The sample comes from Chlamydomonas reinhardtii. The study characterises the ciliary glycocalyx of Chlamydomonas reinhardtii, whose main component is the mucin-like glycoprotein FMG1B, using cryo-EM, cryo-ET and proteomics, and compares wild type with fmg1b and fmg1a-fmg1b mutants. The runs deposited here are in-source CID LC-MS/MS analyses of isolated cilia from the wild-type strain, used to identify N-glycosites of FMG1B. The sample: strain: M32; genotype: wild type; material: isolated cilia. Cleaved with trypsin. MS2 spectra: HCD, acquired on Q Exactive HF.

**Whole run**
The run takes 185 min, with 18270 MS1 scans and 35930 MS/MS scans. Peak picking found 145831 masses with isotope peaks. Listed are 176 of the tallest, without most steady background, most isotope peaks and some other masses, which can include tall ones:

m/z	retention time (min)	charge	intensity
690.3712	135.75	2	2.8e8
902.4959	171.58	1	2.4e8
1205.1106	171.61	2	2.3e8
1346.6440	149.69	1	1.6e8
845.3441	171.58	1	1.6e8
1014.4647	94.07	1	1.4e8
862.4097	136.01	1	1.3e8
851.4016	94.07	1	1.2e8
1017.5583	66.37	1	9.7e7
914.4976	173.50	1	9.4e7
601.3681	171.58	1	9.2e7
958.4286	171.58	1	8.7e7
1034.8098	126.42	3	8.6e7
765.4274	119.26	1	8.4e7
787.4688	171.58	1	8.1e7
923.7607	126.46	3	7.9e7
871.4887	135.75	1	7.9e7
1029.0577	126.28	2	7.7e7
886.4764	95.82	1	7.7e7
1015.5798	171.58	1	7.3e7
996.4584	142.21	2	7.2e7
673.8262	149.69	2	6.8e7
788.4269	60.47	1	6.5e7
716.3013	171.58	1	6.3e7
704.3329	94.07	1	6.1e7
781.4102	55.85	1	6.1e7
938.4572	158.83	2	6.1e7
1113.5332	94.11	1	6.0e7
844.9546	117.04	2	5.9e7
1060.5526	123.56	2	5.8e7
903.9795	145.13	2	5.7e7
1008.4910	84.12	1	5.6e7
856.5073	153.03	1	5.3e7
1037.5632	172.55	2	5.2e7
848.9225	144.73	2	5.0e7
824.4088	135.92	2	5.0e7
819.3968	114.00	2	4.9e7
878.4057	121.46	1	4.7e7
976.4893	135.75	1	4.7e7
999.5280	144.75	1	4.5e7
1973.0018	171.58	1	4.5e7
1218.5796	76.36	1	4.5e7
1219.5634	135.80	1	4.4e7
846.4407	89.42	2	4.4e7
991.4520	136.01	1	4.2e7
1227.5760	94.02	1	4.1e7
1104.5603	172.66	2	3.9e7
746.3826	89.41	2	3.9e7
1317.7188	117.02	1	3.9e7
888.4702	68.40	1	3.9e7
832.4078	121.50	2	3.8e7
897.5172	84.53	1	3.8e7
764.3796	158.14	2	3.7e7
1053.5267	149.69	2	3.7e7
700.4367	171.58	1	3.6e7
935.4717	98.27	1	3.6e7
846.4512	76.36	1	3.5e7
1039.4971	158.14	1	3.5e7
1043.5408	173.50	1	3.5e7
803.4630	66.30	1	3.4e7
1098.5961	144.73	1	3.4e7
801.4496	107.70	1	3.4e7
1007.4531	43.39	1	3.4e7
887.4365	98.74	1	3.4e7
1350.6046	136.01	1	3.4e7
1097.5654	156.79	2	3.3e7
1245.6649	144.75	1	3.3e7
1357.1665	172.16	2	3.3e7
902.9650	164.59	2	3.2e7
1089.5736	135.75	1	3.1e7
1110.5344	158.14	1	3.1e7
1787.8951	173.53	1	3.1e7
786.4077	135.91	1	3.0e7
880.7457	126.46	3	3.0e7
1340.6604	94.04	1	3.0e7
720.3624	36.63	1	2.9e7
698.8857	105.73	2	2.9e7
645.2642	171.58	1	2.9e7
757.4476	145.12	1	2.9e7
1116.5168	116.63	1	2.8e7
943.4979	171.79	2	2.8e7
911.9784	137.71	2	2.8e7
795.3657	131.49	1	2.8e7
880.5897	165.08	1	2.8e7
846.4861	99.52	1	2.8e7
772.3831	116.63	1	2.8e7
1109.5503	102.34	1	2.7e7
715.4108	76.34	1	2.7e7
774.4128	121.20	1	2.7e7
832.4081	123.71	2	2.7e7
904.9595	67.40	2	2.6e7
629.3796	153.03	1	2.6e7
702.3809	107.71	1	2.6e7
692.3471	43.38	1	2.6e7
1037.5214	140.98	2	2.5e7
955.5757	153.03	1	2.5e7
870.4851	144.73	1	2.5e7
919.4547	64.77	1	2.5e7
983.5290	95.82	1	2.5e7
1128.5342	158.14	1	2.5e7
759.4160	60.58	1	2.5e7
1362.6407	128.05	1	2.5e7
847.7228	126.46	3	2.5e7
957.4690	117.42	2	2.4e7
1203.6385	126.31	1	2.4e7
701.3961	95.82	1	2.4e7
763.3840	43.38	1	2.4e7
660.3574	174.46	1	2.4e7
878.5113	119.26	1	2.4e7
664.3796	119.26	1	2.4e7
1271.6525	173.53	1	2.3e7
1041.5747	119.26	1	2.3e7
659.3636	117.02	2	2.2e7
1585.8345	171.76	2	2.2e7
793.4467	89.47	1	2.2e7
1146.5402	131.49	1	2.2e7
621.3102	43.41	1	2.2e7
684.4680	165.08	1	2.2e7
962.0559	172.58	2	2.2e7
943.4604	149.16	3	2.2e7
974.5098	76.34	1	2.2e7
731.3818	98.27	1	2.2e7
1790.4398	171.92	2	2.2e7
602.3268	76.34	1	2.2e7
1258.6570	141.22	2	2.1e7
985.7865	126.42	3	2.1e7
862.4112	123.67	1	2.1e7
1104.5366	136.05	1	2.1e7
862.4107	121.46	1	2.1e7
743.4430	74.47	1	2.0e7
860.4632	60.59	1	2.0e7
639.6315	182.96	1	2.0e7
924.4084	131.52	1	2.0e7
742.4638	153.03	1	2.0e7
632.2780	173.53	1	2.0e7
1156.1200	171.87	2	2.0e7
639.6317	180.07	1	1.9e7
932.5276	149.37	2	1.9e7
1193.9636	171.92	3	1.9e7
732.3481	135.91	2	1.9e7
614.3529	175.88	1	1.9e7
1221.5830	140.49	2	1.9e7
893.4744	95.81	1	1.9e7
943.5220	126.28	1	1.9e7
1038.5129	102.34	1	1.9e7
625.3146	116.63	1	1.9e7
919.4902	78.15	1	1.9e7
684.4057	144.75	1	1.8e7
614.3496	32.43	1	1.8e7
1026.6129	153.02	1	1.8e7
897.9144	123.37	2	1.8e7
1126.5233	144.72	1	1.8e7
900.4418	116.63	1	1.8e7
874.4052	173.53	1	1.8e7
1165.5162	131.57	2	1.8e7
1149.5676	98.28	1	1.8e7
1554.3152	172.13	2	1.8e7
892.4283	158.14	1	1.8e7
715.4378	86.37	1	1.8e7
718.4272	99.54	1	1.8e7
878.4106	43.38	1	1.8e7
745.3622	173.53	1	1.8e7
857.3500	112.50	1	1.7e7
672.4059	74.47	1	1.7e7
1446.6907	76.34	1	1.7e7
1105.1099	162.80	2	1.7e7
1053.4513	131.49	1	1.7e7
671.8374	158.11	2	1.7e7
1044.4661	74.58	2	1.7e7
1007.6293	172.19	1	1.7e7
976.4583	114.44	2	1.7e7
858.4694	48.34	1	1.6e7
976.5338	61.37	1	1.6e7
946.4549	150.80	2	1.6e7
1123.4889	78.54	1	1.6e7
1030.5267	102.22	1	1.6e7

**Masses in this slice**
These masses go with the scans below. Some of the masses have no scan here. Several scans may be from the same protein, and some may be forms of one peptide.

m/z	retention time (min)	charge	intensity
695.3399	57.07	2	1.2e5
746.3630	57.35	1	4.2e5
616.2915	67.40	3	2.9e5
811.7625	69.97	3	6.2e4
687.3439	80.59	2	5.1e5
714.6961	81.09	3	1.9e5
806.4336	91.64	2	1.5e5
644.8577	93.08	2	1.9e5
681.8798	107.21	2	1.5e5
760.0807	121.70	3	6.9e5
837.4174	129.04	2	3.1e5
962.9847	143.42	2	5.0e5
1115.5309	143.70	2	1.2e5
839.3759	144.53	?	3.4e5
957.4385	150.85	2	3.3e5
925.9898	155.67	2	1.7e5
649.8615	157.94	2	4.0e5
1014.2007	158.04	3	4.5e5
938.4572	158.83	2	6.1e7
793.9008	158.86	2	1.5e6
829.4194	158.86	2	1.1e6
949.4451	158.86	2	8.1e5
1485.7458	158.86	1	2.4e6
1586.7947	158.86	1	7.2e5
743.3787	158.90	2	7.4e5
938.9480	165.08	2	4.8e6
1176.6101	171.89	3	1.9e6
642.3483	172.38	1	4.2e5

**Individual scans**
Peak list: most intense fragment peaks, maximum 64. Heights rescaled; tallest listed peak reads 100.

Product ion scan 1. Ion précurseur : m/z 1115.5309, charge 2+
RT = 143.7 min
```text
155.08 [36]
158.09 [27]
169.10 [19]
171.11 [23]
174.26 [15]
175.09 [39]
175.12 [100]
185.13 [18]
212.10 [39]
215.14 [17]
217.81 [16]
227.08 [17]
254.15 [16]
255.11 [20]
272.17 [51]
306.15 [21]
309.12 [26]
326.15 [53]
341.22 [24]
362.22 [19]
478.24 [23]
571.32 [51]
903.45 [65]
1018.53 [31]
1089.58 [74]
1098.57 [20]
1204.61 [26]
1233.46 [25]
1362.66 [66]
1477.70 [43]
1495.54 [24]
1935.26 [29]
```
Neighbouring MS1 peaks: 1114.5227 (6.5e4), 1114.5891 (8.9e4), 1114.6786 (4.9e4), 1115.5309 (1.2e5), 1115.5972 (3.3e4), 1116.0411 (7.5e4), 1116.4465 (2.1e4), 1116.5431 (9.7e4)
Putative peptide: WGLPGGNADSADAGLLQETAMR
Assignment confidence: 90%
Protein: Nudix hydrolase domain-containing protein (CHLRE_12g551800v5, A0A2K3D649)
Annotation:
ion	m/z
y1-NH3+	158.09
y1+	175.12
internal-PGG	212.10
y2+	306.15
internal-PGGN	326.15
y4+	478.24
y9+	1018.53
y10+	1089.58
y11+	1204.61
y13+	1362.66
y14+	1477.70

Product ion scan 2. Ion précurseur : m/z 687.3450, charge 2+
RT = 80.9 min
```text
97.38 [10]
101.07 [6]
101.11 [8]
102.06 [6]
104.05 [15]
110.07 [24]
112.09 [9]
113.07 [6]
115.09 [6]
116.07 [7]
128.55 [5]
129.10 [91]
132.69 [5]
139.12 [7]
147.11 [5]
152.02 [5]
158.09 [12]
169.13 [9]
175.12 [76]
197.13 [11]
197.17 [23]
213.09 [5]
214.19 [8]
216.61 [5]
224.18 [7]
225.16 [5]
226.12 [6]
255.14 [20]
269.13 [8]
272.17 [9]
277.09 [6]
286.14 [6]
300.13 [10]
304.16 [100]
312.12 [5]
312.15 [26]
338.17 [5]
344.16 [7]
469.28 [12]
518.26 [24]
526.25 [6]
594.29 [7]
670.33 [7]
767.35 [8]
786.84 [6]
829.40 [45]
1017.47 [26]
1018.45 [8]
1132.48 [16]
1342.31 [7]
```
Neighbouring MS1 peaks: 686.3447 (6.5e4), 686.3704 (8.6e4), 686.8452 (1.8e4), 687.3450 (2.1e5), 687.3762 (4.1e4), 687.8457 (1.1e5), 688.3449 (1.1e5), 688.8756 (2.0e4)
Putative peptide: KLDGMPVDVDER
Assignment confidence: 99%
Protein: Dynein axonemal light chain 1 (LC1, Q9XHH2)
Annotation:
ion	m/z
a1+	101.11
immonium E	102.06
immonium M	104.05
immonium R-NH3	112.09
y1-NH3+	158.09
internal-PV-CO	169.13
y1+	175.12
internal-PV	197.13
a2+	214.19
b2-H2O+	224.18
b2-NH3+	225.16
internal-LDG	286.14
y2+	304.16
internal-PVD	312.15
y4+	518.26
internal-PVDVD	526.25
y7+	829.40
y9+	1017.47
y10+	1132.48

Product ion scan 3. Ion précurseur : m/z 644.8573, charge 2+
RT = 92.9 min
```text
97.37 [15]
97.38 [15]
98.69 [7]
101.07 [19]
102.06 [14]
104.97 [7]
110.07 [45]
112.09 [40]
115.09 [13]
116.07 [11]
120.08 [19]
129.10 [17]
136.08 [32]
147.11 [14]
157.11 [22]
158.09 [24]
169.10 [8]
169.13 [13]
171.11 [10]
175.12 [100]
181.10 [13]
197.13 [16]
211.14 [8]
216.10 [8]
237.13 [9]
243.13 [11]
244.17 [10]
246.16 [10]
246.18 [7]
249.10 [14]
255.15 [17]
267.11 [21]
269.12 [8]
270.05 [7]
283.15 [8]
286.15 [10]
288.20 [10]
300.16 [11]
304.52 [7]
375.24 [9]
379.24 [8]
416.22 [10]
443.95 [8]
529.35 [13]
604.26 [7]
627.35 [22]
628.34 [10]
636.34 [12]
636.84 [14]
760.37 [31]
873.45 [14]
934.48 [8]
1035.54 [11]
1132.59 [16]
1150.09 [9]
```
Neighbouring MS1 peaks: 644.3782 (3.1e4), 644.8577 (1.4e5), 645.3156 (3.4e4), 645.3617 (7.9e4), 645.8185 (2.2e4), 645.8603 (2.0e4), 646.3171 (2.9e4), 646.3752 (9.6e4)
Putative peptide: RPTFEEIIQR
Assignment confidence: 99%
Protein: Protein kinase domain-containing protein (CHLRE_03g168150v5, A0A2K3DWW9)
Annotation:
ion	m/z
immonium Q	101.07
immonium E	102.06
immonium R-NH3	112.09
immonium F	120.08
y1-H2O+	157.11
y1-NH3+	158.09
y1+	175.12
b2-NH3+	237.13
y2-NH3+	286.15
y4+	529.35
internal-PTFEE	604.26
precursor-NH3++	636.34
precursor-NH3++ M+1	636.84
b6+	760.37
b7+	873.45
y7+	934.48
y8+	1035.54
y9+	1132.59

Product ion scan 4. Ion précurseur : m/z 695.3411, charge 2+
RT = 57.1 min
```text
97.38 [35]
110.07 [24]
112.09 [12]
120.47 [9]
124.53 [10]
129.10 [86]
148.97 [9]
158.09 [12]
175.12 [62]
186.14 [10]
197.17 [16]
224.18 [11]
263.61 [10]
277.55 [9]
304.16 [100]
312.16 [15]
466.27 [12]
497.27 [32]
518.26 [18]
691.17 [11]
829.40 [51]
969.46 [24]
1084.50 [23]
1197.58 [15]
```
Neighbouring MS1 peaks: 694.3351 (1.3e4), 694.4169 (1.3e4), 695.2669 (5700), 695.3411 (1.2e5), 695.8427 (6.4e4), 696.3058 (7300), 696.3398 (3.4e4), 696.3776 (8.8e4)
Compared with scan 2, this peptide measures about 15.99 Da heavier. Shared peaks include scan 2's y1+, y2+, y4+ and y7+.
Putative peptide: KLDGM(ox)PVDVDER
Assignment confidence: 90%
Protein: Dynein axonemal light chain 1 (LC1, Q9XHH2)
Annotation:
ion	m/z
immonium R-NH3	112.09
y1-NH3+	158.09
y1+	175.12
b2-H2O+	224.18
y2+	304.16
internal-PVD	312.16
b5-CH4SO+	497.27
y4+	518.26
y7+	829.40
y9-CH4SO+	969.46
y11-CH4SO+	1197.58

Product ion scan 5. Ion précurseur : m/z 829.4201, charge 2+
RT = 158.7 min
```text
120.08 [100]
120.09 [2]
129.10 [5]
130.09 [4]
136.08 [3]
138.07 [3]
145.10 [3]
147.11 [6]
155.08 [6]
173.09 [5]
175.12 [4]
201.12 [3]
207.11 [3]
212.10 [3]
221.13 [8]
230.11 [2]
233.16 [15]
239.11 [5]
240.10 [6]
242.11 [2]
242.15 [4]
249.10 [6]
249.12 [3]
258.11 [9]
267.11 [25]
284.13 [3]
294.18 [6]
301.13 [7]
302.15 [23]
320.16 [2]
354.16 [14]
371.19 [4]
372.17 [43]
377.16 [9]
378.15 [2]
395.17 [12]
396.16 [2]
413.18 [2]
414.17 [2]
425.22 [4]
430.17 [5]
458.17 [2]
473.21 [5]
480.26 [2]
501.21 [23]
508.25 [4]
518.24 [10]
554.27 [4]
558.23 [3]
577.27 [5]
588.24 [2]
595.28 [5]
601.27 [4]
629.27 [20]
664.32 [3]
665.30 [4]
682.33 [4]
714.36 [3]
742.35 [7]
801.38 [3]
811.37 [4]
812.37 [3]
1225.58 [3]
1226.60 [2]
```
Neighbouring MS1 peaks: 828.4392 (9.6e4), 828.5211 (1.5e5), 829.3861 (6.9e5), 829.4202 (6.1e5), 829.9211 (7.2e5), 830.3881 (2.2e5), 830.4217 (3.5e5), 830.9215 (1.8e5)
Putative peptide: ATFIGNSTAIQEMFK
Assignment confidence: 99%
Protein: Tubulin beta-1/beta-2 chain (TUBB1, P04690)
Annotation:
ion	m/z
immonium F	120.08
y1-H2O+	129.10
y1-NH3+	130.09
a2+	145.10
y1+	147.11
b2-H2O+	155.08
b2+	173.09
y2+	294.18
b3-H2O+	302.15
b3+	320.16
internal-IQE	371.19
y3+	425.22
y4+	554.27
y5-H2O+	664.32
y5-NH3+	665.30
y5+	682.33
y11+	1225.58

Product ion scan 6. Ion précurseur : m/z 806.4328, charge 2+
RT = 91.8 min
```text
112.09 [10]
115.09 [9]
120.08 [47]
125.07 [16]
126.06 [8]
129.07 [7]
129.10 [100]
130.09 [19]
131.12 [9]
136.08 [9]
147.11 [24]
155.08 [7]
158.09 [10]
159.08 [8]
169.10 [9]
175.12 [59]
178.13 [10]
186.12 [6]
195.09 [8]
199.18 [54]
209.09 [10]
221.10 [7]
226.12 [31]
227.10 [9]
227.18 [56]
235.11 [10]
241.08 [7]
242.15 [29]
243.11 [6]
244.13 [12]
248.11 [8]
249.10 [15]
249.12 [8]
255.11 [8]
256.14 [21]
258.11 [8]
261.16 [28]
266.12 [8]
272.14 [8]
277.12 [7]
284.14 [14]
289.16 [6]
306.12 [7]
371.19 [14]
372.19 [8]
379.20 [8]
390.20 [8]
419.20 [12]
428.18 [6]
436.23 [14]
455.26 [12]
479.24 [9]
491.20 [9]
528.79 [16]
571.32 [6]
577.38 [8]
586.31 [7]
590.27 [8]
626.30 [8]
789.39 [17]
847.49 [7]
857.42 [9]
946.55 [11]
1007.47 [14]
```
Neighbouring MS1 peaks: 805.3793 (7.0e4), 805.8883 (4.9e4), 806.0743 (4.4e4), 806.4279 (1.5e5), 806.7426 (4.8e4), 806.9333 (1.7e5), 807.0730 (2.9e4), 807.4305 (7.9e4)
Putative peptide: LLIQHGANVFEENK
Assignment confidence: 99%
Protein: Protein kinase domain-containing protein (CHLRE_03g168150v5, A0A2K3DWW9)
Annotation:
ion	m/z
immonium F	120.08
y1-H2O+	129.10
y1-NH3+	130.09
y1+	147.11
a2+	199.18
b2+	227.18
internal-GAN	243.11
y2-NH3+	244.13
y2+	261.16
internal-HGA	266.12
y3-H2O+	372.19
y3+	390.20
b8+	847.49
b9+	946.55
y9+	1007.47

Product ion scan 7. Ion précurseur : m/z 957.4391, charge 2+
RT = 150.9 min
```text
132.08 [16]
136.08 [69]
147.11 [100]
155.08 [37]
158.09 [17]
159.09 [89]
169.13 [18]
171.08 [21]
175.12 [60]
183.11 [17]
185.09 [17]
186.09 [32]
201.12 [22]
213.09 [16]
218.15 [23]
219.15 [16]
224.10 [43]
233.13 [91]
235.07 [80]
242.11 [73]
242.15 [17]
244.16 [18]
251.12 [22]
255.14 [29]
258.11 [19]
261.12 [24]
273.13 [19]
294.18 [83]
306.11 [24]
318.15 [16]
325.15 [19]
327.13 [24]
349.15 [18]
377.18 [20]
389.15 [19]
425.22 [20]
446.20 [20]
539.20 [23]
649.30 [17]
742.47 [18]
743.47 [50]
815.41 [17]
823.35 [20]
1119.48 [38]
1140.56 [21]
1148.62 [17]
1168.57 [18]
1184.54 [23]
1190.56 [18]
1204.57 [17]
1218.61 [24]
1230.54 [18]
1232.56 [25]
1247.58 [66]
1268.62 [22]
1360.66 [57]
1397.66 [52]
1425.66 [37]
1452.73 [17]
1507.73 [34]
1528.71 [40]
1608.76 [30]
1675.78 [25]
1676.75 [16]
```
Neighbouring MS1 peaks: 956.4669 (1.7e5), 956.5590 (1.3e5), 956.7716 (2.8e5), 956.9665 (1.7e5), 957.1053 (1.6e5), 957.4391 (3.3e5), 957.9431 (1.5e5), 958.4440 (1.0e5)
Putative peptide: none found

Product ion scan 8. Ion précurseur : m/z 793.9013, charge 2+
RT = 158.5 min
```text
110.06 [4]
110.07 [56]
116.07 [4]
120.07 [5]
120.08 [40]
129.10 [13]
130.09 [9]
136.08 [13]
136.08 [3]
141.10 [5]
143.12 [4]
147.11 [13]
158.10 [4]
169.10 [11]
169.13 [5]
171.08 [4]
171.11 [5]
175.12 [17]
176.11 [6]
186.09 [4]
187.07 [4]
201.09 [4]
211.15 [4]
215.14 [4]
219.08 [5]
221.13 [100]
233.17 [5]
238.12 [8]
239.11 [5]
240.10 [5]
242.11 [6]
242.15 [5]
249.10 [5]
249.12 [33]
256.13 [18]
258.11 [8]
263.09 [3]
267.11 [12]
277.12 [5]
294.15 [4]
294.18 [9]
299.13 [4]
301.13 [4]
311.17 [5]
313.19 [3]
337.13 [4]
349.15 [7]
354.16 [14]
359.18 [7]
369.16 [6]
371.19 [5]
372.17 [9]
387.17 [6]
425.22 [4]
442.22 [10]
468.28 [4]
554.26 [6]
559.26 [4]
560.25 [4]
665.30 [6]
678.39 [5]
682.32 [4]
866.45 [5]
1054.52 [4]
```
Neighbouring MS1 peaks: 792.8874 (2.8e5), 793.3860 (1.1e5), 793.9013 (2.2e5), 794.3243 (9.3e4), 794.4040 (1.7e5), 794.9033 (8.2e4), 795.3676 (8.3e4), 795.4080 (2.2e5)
Relative to scan 5, the neutral mass is about 71.04 Da lighter. The two peak together, so the shorter may have broken off the longer in the ion source. Shared peaks include scan 5's y1+, y2+, y3+, y4+ and y5+. Shifted by that mass: that scan's b3+ to 249.12 (b2+ here).
Putative peptide: TFIGNSTAIQEMFK
Assignment confidence: 99%
Protein: Tubulin beta-1/beta-2 chain (TUBB1, P04690)
Annotation:
ion	m/z
immonium F	120.08
y1-H2O+	129.10
y1-NH3+	130.09
y1+	147.11
a2+	221.13
b2+	249.12
y2+	294.18
internal-AIQ	313.19
internal-IQE	371.19
y3+	425.22
y4+	554.26
y5-NH3+	665.30
y5+	682.32
y7+	866.45
y9+	1054.52

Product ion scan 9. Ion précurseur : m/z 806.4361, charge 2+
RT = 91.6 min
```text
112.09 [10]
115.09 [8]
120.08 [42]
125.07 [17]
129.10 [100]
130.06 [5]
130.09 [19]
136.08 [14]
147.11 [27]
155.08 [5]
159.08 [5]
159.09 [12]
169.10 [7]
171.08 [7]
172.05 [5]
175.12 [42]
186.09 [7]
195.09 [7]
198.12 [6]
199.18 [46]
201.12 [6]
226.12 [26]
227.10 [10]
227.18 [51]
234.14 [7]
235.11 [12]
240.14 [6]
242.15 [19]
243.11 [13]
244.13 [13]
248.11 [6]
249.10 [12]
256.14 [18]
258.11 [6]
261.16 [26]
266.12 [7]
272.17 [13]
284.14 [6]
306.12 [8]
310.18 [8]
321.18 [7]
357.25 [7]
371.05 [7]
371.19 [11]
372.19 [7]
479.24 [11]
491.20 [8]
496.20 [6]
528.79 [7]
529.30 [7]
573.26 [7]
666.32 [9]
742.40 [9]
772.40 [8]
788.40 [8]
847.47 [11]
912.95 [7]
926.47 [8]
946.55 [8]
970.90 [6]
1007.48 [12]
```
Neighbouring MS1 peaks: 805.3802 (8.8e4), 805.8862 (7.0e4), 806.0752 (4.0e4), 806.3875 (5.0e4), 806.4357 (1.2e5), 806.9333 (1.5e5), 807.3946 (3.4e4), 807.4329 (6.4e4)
The same precursor as scan 6 and at about the same time. Recurring here: that scan's b2+, b8+, b9+, y1+, y2+ and y9+.
Putative peptide: LLIQHGANVFEENK
Assignment confidence: 90%
Protein: Protein kinase domain-containing protein (CHLRE_03g168150v5, A0A2K3DWW9)
Annotation:
ion	m/z
immonium F	120.08
y1-H2O+	129.10
y1-NH3+	130.09
y1+	147.11
a2+	199.18
b2+	227.18
internal-GAN	243.11
y2-NH3+	244.13
y2+	261.16
internal-HGA	266.12
y3-H2O+	372.19
y5+	666.32
b8+	847.47
b9+	946.55
y9+	1007.48

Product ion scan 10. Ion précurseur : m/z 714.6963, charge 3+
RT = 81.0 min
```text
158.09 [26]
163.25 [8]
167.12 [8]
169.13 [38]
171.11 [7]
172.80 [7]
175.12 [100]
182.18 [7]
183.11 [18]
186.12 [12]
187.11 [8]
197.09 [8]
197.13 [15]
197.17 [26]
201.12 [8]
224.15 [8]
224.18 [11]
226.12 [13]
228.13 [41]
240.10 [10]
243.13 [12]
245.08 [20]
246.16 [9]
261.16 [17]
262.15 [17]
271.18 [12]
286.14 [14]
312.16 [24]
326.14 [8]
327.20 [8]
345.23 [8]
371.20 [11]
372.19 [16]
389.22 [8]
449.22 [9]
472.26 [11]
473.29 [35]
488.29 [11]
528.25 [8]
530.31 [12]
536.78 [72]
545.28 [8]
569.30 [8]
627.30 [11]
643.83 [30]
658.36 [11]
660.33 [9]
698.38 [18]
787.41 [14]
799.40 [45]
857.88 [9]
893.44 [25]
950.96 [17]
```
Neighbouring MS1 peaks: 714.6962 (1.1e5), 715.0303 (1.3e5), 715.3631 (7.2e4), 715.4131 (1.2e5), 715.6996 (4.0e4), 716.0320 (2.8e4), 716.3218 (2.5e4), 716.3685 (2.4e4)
Putative peptide: KLDGMPVDVDEREQANVAR
Assignment confidence: 99%
Protein: Dynein axonemal light chain 1 (LC1, Q9XHH2)
Annotation:
ion	m/z
y1-NH3+	158.09
internal-PV-CO	169.13
internal-VA	171.11
y1+	175.12
internal-PV	197.13
b2-H2O+	224.18
internal-DE	245.08
y2+	246.16
internal-LDG	286.14
internal-PVD	312.16
y3+	345.23
b7++	371.20
y8++	472.26
b5-NH3+	528.25
y5+	530.31
y9++	536.78
b5+	545.28
y11++	643.83
y6+	658.36
y7+	787.41
y14++	799.40
y16++	893.44
y17++	950.96

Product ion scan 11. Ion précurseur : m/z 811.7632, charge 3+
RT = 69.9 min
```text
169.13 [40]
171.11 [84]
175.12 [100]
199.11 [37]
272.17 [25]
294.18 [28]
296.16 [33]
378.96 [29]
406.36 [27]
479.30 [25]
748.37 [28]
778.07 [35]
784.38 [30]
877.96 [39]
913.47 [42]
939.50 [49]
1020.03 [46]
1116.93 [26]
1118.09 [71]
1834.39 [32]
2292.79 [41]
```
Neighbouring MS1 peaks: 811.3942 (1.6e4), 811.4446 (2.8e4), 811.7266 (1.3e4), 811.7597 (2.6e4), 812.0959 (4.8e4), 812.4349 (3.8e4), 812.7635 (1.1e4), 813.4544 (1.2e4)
Putative peptide: TPPVGGVAAGASAGSGTRPPAGGATAAAR
Assignment confidence: 90%
Protein: Nephrocystin 3-like N-terminal domain-containing protein (CHLRE_03g159350v5, A0A2K3DW96)
Annotation:
ion	m/z
a2+	171.11
y1+	175.12
b2+	199.11
internal-PPV	294.18
b3+	296.16
y28+++	778.07
y21++	877.96
y22++	913.47
y11+	939.50
y25++	1020.03
y27++	1118.09

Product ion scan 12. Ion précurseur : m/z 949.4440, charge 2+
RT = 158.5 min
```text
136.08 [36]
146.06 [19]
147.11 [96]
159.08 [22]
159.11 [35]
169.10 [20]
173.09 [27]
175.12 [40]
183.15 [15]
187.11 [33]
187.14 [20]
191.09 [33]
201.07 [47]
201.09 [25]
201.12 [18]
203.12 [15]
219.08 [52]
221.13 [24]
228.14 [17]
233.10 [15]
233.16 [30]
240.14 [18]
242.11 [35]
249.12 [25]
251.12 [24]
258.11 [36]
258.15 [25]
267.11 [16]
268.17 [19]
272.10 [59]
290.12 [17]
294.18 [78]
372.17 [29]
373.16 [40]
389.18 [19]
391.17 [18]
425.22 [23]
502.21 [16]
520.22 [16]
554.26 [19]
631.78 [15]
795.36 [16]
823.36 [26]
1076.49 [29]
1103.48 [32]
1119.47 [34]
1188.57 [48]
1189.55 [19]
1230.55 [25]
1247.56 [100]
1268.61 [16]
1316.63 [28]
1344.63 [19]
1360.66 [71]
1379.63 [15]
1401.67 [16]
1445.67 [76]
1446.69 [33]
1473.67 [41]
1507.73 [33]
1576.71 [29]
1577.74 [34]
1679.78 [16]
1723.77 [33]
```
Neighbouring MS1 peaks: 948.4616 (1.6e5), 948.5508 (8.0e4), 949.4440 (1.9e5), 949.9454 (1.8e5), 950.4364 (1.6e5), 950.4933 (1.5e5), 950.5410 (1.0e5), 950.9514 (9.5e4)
Putative peptide: no confident match

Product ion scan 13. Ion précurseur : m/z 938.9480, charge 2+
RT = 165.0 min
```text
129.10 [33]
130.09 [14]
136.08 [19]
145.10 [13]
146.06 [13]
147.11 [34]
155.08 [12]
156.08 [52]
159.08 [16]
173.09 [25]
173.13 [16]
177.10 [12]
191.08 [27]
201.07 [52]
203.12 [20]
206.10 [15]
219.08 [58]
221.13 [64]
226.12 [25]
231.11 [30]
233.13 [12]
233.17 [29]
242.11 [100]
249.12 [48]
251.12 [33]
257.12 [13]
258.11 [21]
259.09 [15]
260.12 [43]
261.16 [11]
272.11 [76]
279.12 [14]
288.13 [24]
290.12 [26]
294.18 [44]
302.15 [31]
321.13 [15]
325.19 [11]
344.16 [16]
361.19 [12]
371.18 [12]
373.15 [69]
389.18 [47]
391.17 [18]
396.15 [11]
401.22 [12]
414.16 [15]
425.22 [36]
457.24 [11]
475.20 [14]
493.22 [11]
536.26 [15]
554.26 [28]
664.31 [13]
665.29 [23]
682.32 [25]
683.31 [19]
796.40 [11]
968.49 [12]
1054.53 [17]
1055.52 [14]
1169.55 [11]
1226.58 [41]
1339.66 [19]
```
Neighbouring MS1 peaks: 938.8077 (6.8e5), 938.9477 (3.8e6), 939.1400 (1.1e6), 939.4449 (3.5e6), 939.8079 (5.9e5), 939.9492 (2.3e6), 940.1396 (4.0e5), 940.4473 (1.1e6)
Putative peptide: MSATFIGN(deam)STAIQEMFK
Assignment confidence: 45%
Alternatives: MSATFIGNSTAIQ(deam)EMFK, probability 40%; another sequence or form, probability 15%
Protein: Tubulin beta-1/beta-2 chain (TUBB1, P04690)
Annotation for the first candidate:
ion	m/z
y1-H2O+	129.10
y1-NH3+	130.09
y1+	147.11
a2+	191.08
b2-H2O+	201.07
b2+	219.08
internal-SAT-H2O	242.11
internal-SAT	260.12
b3-H2O+	272.11
b3+	290.12
y2+	294.18
b4-H2O+	373.15
b4+	391.17
y3+	425.22
y4-H2O+	536.26
y4+	554.26
y5-H2O+	664.31
y5-NH3+	665.29
y5+	682.32
y9+	1054.53
y10+	1169.55
y11+	1226.58
y12+	1339.66

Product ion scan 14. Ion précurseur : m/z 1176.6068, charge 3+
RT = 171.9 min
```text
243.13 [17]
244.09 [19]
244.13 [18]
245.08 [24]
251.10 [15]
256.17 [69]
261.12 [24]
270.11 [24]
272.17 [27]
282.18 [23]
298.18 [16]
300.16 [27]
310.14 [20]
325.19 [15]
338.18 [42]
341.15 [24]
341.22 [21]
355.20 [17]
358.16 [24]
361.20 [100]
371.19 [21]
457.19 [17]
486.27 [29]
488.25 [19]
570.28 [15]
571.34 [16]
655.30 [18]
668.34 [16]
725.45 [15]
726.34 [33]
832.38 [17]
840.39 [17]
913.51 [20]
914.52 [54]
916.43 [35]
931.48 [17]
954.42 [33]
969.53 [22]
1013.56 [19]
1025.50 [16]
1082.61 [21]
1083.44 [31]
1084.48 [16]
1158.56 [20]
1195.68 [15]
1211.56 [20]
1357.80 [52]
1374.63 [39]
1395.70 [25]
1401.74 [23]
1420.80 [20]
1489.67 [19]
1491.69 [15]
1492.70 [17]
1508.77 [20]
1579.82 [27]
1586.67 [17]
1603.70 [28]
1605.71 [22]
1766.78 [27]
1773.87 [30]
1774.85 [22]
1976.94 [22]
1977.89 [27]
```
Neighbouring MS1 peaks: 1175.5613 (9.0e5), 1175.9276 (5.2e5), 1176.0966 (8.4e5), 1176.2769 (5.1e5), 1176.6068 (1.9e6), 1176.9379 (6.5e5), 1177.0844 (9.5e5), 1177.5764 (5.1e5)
Putative peptide: LAALDKLEDLLLAGNPLYNDYKENNATSEYR isolated at M+1
Assignment confidence: 95%
Protein: Dynein axonemal light chain 1 (LC1, Q9XHH2)
Annotation:
ion	m/z
b3+	256.17
b6-NH3++	298.18
internal-ALD	300.16
internal-NPL	325.19
y2+	338.18
internal-LED	358.16
internal-AALD	371.19
internal-NPLY	488.25
y5+	655.30
b7+	725.45
y6+	726.34
y7+	840.39
y8+	954.42
b9+	969.53
b10+	1082.61
b11+	1195.68
y10+	1211.56
y11+	1374.63
y12+	1489.67
y13-NH3+	1586.67
y13+	1603.70
y14+	1766.78

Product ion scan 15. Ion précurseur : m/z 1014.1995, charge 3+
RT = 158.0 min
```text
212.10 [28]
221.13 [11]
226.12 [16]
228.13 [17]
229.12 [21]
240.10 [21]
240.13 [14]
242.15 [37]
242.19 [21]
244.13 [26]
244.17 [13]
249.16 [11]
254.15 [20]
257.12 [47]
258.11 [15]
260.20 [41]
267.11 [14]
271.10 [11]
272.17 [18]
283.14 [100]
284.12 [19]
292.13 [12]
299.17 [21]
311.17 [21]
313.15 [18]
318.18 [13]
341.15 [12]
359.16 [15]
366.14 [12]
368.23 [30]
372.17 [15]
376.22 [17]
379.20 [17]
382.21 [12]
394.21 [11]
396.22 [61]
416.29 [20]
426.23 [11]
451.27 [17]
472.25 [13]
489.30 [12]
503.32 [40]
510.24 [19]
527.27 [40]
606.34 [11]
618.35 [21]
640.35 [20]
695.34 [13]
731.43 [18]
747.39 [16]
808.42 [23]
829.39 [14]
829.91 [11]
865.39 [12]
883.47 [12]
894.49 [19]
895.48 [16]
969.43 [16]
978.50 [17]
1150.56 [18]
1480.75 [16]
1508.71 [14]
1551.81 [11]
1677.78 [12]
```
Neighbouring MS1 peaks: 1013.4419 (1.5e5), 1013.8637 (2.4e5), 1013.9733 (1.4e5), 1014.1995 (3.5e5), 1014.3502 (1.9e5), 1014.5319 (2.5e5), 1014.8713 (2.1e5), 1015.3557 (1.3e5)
Putative peptide: DLKPANLMIAGN(deam)LHADTEQLYLDSGVIK
Assignment confidence: 50%
Alternatives: DLKPANLMIAGNLHADTEQLYLDSGVIK isolated at M+1, probability 40%; another sequence or form, probability 10%
Protein: Protein kinase domain-containing protein (CHLRE_03g168150v5, A0A2K3DWW9)
Annotation for the first candidate:
ion	m/z
internal-SGV-H2O	226.12
b2+	229.12
internal-IAG	242.15
y2-H2O+	242.19
internal-SGV	244.13
b5-H2O++	254.15
y2+	260.20
internal-PAN	283.14
internal-ANL	299.17
b6-H2O++	311.17
internal-PANL	396.22
y4+	416.29
y5+	503.32
internal-PANLM	527.27
y6+	618.35
internal-PANLMI	640.35
y7+	731.43
b16-NH3++	829.91
b8+	883.47
y8+	894.49
y18-H2O++	978.50
y13+	1480.75
y14+	1551.81

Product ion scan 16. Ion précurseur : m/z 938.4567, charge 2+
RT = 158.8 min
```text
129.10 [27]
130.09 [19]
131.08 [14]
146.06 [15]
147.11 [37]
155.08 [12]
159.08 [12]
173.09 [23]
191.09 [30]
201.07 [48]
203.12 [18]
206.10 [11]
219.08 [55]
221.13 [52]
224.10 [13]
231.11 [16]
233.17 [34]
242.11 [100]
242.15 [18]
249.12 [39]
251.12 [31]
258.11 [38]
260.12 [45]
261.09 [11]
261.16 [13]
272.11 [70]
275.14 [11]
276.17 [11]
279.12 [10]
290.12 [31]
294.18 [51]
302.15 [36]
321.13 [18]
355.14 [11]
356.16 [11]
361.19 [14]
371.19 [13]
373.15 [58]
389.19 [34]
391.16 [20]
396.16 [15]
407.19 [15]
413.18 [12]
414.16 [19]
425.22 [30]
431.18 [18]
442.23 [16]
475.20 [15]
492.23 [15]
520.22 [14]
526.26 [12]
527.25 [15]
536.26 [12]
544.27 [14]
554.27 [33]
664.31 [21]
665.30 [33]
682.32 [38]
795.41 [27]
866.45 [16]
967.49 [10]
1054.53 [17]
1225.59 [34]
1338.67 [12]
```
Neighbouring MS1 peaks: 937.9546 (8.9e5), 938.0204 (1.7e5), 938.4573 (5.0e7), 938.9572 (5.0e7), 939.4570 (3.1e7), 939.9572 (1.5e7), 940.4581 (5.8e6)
Against scan 5, the neutral mass is about 218.07 Da heavier. Shared peaks include that scan's y1+, y2+, y3+, y4+, y5+ and y11+. Shifted by that mass: scan 5's b2+ to 391.16 (b4+ here).
Putative peptide: MSATFIGNSTAIQEMFK
Assignment confidence: 99%
Protein: Tubulin beta-1/beta-2 chain (TUBB1, P04690)
Annotation:
ion	m/z
y1-H2O+	129.10
y1-NH3+	130.09
internal-SA-CO	131.08
y1+	147.11
internal-AT-H2O	155.08
internal-SA	159.08
internal-AT	173.09
a2+	191.09
b2-H2O+	201.07
b2+	219.08
internal-TF-CO	221.13
internal-TF-H2O	231.11
internal-FI-CO	233.17
internal-SAT-H2O	242.11
internal-IQ	242.15
internal-TF	249.12
internal-MF-CO	251.12
internal-QE	258.11
internal-SAT	260.12
internal-EM	261.09
internal-FI	261.16
b3-H2O+	272.11
y2-H2O+	276.17
internal-MF	279.12
b3+	290.12
y2+	294.18
internal-IQE	371.19
b4-H2O+	373.15
b4+	391.16
internal-SATF	407.19
y3+	425.22
internal-AIQE	442.23
b5-H2O+	520.22
y4-H2O+	536.26
y4+	554.27
y5-H2O+	664.31
y5-NH3+	665.30
y5+	682.32
y6+	795.41
y7+	866.45
y8+	967.49
y9+	1054.53
y11+	1225.59
y12+	1338.67

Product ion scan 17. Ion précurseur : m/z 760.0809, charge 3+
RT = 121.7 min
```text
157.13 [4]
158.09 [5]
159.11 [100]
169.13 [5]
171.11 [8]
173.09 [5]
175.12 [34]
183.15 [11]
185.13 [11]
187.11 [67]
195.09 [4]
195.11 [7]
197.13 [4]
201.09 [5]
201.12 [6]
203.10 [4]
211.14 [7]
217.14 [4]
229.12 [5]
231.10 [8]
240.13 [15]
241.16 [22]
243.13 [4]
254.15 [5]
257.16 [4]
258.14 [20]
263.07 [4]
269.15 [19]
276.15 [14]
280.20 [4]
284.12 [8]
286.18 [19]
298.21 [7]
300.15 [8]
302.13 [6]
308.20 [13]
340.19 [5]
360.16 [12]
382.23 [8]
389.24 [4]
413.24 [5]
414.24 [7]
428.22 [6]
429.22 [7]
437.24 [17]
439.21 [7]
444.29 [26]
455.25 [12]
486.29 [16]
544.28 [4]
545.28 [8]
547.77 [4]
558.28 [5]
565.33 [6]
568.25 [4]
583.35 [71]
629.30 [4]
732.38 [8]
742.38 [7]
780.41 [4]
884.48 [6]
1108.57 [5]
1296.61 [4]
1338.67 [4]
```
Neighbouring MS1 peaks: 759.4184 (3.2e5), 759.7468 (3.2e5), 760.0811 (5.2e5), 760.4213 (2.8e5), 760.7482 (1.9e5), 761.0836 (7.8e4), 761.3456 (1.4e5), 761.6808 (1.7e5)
Putative peptide: SVVATEAEKVELHGMIPPIEK isolated at M+1
Assignment confidence: 90%
Protein: Dynein axonemal light chain 1 (LC1, Q9XHH2)
Annotation:
ion	m/z
a2+	159.11
internal-VA	171.11
internal-AT	173.09
internal-IP-CO	183.15
b2+	187.11
internal-HG	195.09
internal-PP	195.11
internal-EA	201.09
internal-VE-CO	201.12
internal-TE-CO	203.10
internal-IP	211.14
internal-VE	229.12
internal-TE	231.10
internal-EL	243.13
y2-H2O+	258.14
y2+	276.15
internal-ATE-H2O	284.12
b3+	286.18
internal-ATE	302.13
internal-IPP	308.20
internal-PIE	340.19
y3+	389.24
y7++	414.24
internal-PPIE	437.24
internal-LHGM	439.21
y4+	486.29
y5-H2O+	565.33
y5+	583.35
y8+	884.48

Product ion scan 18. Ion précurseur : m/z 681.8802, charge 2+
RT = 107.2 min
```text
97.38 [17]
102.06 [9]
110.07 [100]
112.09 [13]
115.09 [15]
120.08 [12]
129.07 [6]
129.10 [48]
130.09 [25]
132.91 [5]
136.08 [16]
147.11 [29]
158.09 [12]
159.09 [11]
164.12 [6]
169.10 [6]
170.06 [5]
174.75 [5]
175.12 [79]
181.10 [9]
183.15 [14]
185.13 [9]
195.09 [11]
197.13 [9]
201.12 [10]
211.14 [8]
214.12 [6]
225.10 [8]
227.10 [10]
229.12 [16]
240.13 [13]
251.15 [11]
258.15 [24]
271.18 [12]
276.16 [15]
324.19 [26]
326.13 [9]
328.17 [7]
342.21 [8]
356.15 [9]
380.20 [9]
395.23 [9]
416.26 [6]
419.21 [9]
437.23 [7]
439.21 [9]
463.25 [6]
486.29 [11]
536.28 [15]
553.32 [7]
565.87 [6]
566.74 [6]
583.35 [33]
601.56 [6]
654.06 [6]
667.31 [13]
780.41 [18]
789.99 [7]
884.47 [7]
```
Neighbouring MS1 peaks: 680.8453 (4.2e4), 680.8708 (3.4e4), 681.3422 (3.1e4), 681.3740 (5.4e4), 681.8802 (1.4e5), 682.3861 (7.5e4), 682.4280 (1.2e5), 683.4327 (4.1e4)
Putative peptide: VELHGMIPPIEK
Assignment confidence: 99%
Protein: Dynein axonemal light chain 1 (LC1, Q9XHH2)
Annotation:
ion	m/z
immonium E	102.06
immonium H	110.07
y1-H2O+	129.10
y1-NH3+	130.09
y1+	147.11
internal-IP-CO	183.15
internal-HG	195.09
a2+	201.12
internal-IP	211.14
b2+	229.12
internal-LH	251.15
y2-H2O+	258.15
y2+	276.16
b3-H2O+	324.19
internal-HGM	326.13
internal-ELH	380.20
internal-LHGM	439.21
y4+	486.29
b5+	536.28
y5+	583.35
b6+	667.31
b7+	780.41

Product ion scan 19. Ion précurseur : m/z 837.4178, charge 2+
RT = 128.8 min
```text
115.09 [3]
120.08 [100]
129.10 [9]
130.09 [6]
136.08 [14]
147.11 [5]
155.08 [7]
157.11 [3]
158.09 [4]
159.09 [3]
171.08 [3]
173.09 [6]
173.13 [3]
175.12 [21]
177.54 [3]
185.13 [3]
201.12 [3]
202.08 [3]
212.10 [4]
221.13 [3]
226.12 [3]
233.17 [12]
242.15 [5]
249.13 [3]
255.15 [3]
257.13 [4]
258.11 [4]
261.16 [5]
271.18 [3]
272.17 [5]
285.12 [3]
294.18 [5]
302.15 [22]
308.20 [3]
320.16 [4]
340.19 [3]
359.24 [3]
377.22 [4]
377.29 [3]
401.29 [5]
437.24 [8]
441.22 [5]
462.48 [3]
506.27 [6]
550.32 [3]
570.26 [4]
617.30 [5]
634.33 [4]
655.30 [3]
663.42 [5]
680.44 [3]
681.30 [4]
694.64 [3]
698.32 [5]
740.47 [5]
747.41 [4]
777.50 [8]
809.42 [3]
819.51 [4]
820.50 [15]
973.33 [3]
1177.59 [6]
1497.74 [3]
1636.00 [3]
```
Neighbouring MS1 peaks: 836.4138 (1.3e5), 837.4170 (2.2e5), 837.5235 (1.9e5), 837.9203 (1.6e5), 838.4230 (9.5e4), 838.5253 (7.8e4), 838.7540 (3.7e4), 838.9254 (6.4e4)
Against scan 5, the neutral mass is about 16.00 Da heavier. Recurring here: scan 5's b2+, b3+, y1+ and y2+. Moved by the same mass: scan 5's y3+ to 441.22, y4+ to 570.26, y5+ to 698.32.
Putative peptide: ATFIGNSTAIQEM(ox)FK
Assignment confidence: 99%
Protein: Tubulin beta-1/beta-2 chain (TUBB1, P04690)
Annotation:
ion	m/z
immonium F	120.08
y1-H2O+	129.10
y1-NH3+	130.09
y1+	147.11
b2-H2O+	155.08
b2+	173.09
internal-AI	185.13
internal-NS	202.08
internal-TF-CO	221.13
internal-FI-CO	233.17
internal-IQ	242.15
internal-TF	249.13
internal-QE	258.11
internal-FI	261.16
y2+	294.18
b3-H2O+	302.15
b3+	320.16
y3-CH4SO+	377.22
y3+	441.22
y4+	570.26
y5+	698.32
y6-CH4SO+	747.41
y11-CH4SO+	1177.59

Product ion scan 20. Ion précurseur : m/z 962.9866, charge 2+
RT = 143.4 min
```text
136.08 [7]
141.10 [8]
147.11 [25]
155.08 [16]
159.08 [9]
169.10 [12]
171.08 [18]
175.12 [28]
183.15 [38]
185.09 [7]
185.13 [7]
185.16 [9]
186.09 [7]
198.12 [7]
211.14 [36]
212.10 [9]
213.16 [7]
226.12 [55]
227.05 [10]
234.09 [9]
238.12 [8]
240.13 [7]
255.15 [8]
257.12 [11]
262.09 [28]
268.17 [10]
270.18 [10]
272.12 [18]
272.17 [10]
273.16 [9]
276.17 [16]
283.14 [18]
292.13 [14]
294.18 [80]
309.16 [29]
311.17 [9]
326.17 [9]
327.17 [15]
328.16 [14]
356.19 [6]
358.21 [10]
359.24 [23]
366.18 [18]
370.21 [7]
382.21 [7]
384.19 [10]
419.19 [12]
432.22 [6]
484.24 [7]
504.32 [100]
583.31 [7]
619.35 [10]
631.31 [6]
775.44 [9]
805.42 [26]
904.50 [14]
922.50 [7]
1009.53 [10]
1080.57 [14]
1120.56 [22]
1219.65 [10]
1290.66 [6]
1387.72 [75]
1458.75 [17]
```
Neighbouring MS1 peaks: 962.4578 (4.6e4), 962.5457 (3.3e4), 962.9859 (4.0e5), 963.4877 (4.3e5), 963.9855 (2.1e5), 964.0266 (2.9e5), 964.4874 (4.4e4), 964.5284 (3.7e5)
Putative peptide: TC(cam)TGPQTVASFGVDPIFK
Assignment confidence: 99%
Protein: Polycystin cation channel PKD1/PKD2 domain-containing protein (CHLRE_17g715300v5, A0A2K3CPX6)
Annotation:
ion	m/z
y1+	147.11
a2+	234.09
b2+	262.09
internal-GVD	272.12
y2-H2O+	276.17
internal-GPQ	283.14
internal-SFG	292.13
y2+	294.18
internal-PQT-H2O	309.16
internal-DPI	326.17
internal-PQT	327.17
internal-PIF	358.21
internal-TGPQ	384.19
internal-FGVD	419.19
y4+	504.32
y5+	619.35
y7+	775.44
y8-H2O+	904.50
y8+	922.50
y9+	1009.53
y10+	1080.57

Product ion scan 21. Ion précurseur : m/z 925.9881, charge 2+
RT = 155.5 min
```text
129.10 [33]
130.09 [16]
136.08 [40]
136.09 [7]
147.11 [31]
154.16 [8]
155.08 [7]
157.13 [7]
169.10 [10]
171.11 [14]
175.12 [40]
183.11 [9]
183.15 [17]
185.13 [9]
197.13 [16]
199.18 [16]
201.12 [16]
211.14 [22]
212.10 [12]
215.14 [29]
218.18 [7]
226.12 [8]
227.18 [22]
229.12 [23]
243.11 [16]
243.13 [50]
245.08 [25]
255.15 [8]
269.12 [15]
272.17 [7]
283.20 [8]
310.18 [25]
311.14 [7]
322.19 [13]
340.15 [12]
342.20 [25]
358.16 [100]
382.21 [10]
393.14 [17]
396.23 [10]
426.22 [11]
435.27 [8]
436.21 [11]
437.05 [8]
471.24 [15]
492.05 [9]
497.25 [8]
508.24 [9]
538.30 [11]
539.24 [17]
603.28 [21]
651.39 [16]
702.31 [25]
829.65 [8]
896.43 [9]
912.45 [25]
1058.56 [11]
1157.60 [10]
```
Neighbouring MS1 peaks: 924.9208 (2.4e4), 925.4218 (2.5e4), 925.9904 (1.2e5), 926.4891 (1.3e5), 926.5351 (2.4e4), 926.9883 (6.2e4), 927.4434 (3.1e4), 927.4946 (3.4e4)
Putative peptide: LEDLLLAGNPLYNDYK
Assignment confidence: 99%
Protein: Dynein axonemal light chain 1 (LC1, Q9XHH2)
Annotation:
ion	m/z
y1-H2O+	129.10
y1-NH3+	130.09
immonium Y	136.08
y1+	147.11
a2+	215.14
internal-AGN	243.11
b2+	243.13
internal-GNP	269.12
y2+	310.18
b3-H2O+	340.15
internal-DLL	342.20
b3+	358.16
internal-GNPL	382.21
internal-YND	393.14
b4+	471.24
y4+	539.24
internal-PLYND	603.28
y5+	702.31
y7+	912.45

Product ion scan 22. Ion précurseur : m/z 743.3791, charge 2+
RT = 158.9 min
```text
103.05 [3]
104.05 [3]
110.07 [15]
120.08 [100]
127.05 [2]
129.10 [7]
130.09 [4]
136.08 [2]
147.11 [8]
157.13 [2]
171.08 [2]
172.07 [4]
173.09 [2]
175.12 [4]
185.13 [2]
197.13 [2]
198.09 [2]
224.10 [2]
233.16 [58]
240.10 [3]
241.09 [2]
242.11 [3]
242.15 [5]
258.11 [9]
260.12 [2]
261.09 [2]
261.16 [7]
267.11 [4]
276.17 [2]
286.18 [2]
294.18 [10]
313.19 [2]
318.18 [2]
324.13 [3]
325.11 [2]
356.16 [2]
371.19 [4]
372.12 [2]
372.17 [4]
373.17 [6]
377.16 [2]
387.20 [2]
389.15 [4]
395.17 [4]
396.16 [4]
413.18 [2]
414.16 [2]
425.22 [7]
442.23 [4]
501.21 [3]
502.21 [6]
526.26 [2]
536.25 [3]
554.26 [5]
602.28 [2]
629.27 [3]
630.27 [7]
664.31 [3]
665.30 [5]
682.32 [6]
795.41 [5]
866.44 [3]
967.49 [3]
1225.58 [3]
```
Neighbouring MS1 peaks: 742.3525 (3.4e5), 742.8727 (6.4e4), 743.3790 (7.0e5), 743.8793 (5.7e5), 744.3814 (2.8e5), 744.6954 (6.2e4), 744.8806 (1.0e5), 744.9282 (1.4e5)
Against scan 8, this peptide measures about 101.04 Da lighter. Shared peaks include scan 8's y1+, y2+, y3+, y4+, y5+ and y7+.
Putative peptide: FIGNSTAIQEMFK
Assignment confidence: 99%
Protein: Tubulin beta-1/beta-2 chain (TUBB1, P04690)
Annotation:
ion	m/z
immonium M	104.05
immonium F	120.08
y1-H2O+	129.10
y1-NH3+	130.09
y1+	147.11
internal-AI-CO	157.13
internal-GN	172.07
internal-TA	173.09
internal-AI	185.13
a2+	233.16
internal-QE-H2O	240.10
internal-STA-H2O	242.11
internal-IQ	242.15
internal-QE	258.11
internal-STA	260.12
internal-EM	261.09
b2+	261.16
y2-H2O+	276.17
internal-TAI	286.18
y2+	294.18
internal-AIQ	313.19
b3+	318.18
internal-IQE	371.19
internal-QEM	389.15
y3+	425.22
internal-AIQE	442.23
y4-H2O+	536.25
y4+	554.26
y5-H2O+	664.31
y5-NH3+	665.30
y5+	682.32
y6+	795.41
y7+	866.44
y8+	967.49
y11+	1225.58

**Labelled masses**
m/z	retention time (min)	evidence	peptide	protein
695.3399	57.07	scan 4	KLDGM(ox)PVDVDER	LC1
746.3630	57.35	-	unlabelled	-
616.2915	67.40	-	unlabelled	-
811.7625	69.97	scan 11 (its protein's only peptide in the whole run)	TPPVGGVAAGASAGSGTRPPAGGATAAAR	Nephrocystin 3-like N-terminal domain-containing protein (A0A2K3DW96) (rests on one peptide)
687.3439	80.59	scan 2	KLDGMPVDVDER	LC1
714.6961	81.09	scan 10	KLDGMPVDVDEREQANVAR	LC1
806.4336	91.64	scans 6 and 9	LLIQHGANVFEENK	Protein kinase domain-containing protein (A0A2K3DWW9)
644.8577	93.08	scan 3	RPTFEEIIQR	Protein kinase domain-containing protein (A0A2K3DWW9)
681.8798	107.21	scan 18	VELHGMIPPIEK	LC1
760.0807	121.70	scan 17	SVVATEAEKVELHGMIPPIEK isolated at M+1	LC1
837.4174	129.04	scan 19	ATFIGNSTAIQEM(ox)FK	TUBB1
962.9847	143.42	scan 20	TC(cam)TGPQTVASFGVDPIFK	Polycystin cation channel PKD1/PKD2 domain-containing protein (A0A2K3CPX6)
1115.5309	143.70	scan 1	WGLPGGNADSADAGLLQETAMR	Nudix hydrolase domain-containing protein (A0A2K3D649)
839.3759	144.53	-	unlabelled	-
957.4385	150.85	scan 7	unlabelled	-
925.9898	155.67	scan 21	LEDLLLAGNPLYNDYK	LC1
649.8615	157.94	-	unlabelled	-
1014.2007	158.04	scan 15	DLKPANLMIAGN(deam)LHADTEQLYLDSGVIK (uncertain)	Protein kinase domain-containing protein (A0A2K3DWW9)
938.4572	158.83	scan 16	MSATFIGNSTAIQEMFK	TUBB1
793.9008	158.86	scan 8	TFIGNSTAIQEMFK	TUBB1
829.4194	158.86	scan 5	ATFIGNSTAIQEMFK	TUBB1
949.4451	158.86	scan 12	unlabelled	-
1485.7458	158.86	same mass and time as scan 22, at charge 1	FIGNSTAIQEMFK	TUBB1
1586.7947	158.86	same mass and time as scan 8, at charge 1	TFIGNSTAIQEMFK	TUBB1
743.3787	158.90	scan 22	FIGNSTAIQEMFK	TUBB1
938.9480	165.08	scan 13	MSATFIGN(deam)STAIQEMFK (site uncertain)	TUBB1
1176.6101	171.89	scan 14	LAALDKLEDLLLAGNPLYNDYKENNATSEYR isolated at M+1	LC1
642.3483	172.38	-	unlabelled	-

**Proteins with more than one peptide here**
- Scans 2, 4, 10, 14, 17, 18 and 21: 6 peptides of Dynein axonemal light chain 1 (LC1, Q9XHH2). These scans cover residues 19-39, 136-166 and 178-196 of its 198 residues.
- Scans 3, 6, 9 and 15: 3 peptides of Protein kinase domain-containing protein (CHLRE_03g168150v5, A0A2K3DWW9). These scans cover residues 114-127, 283-310 and 431-440 of its 466 residues.
- Scans 5, 8, 13, 16, 19 and 22: 4 peptides of Tubulin beta-1/beta-2 chain (TUBB1, P04690). These scans cover residues 363-379 of its 443 residues.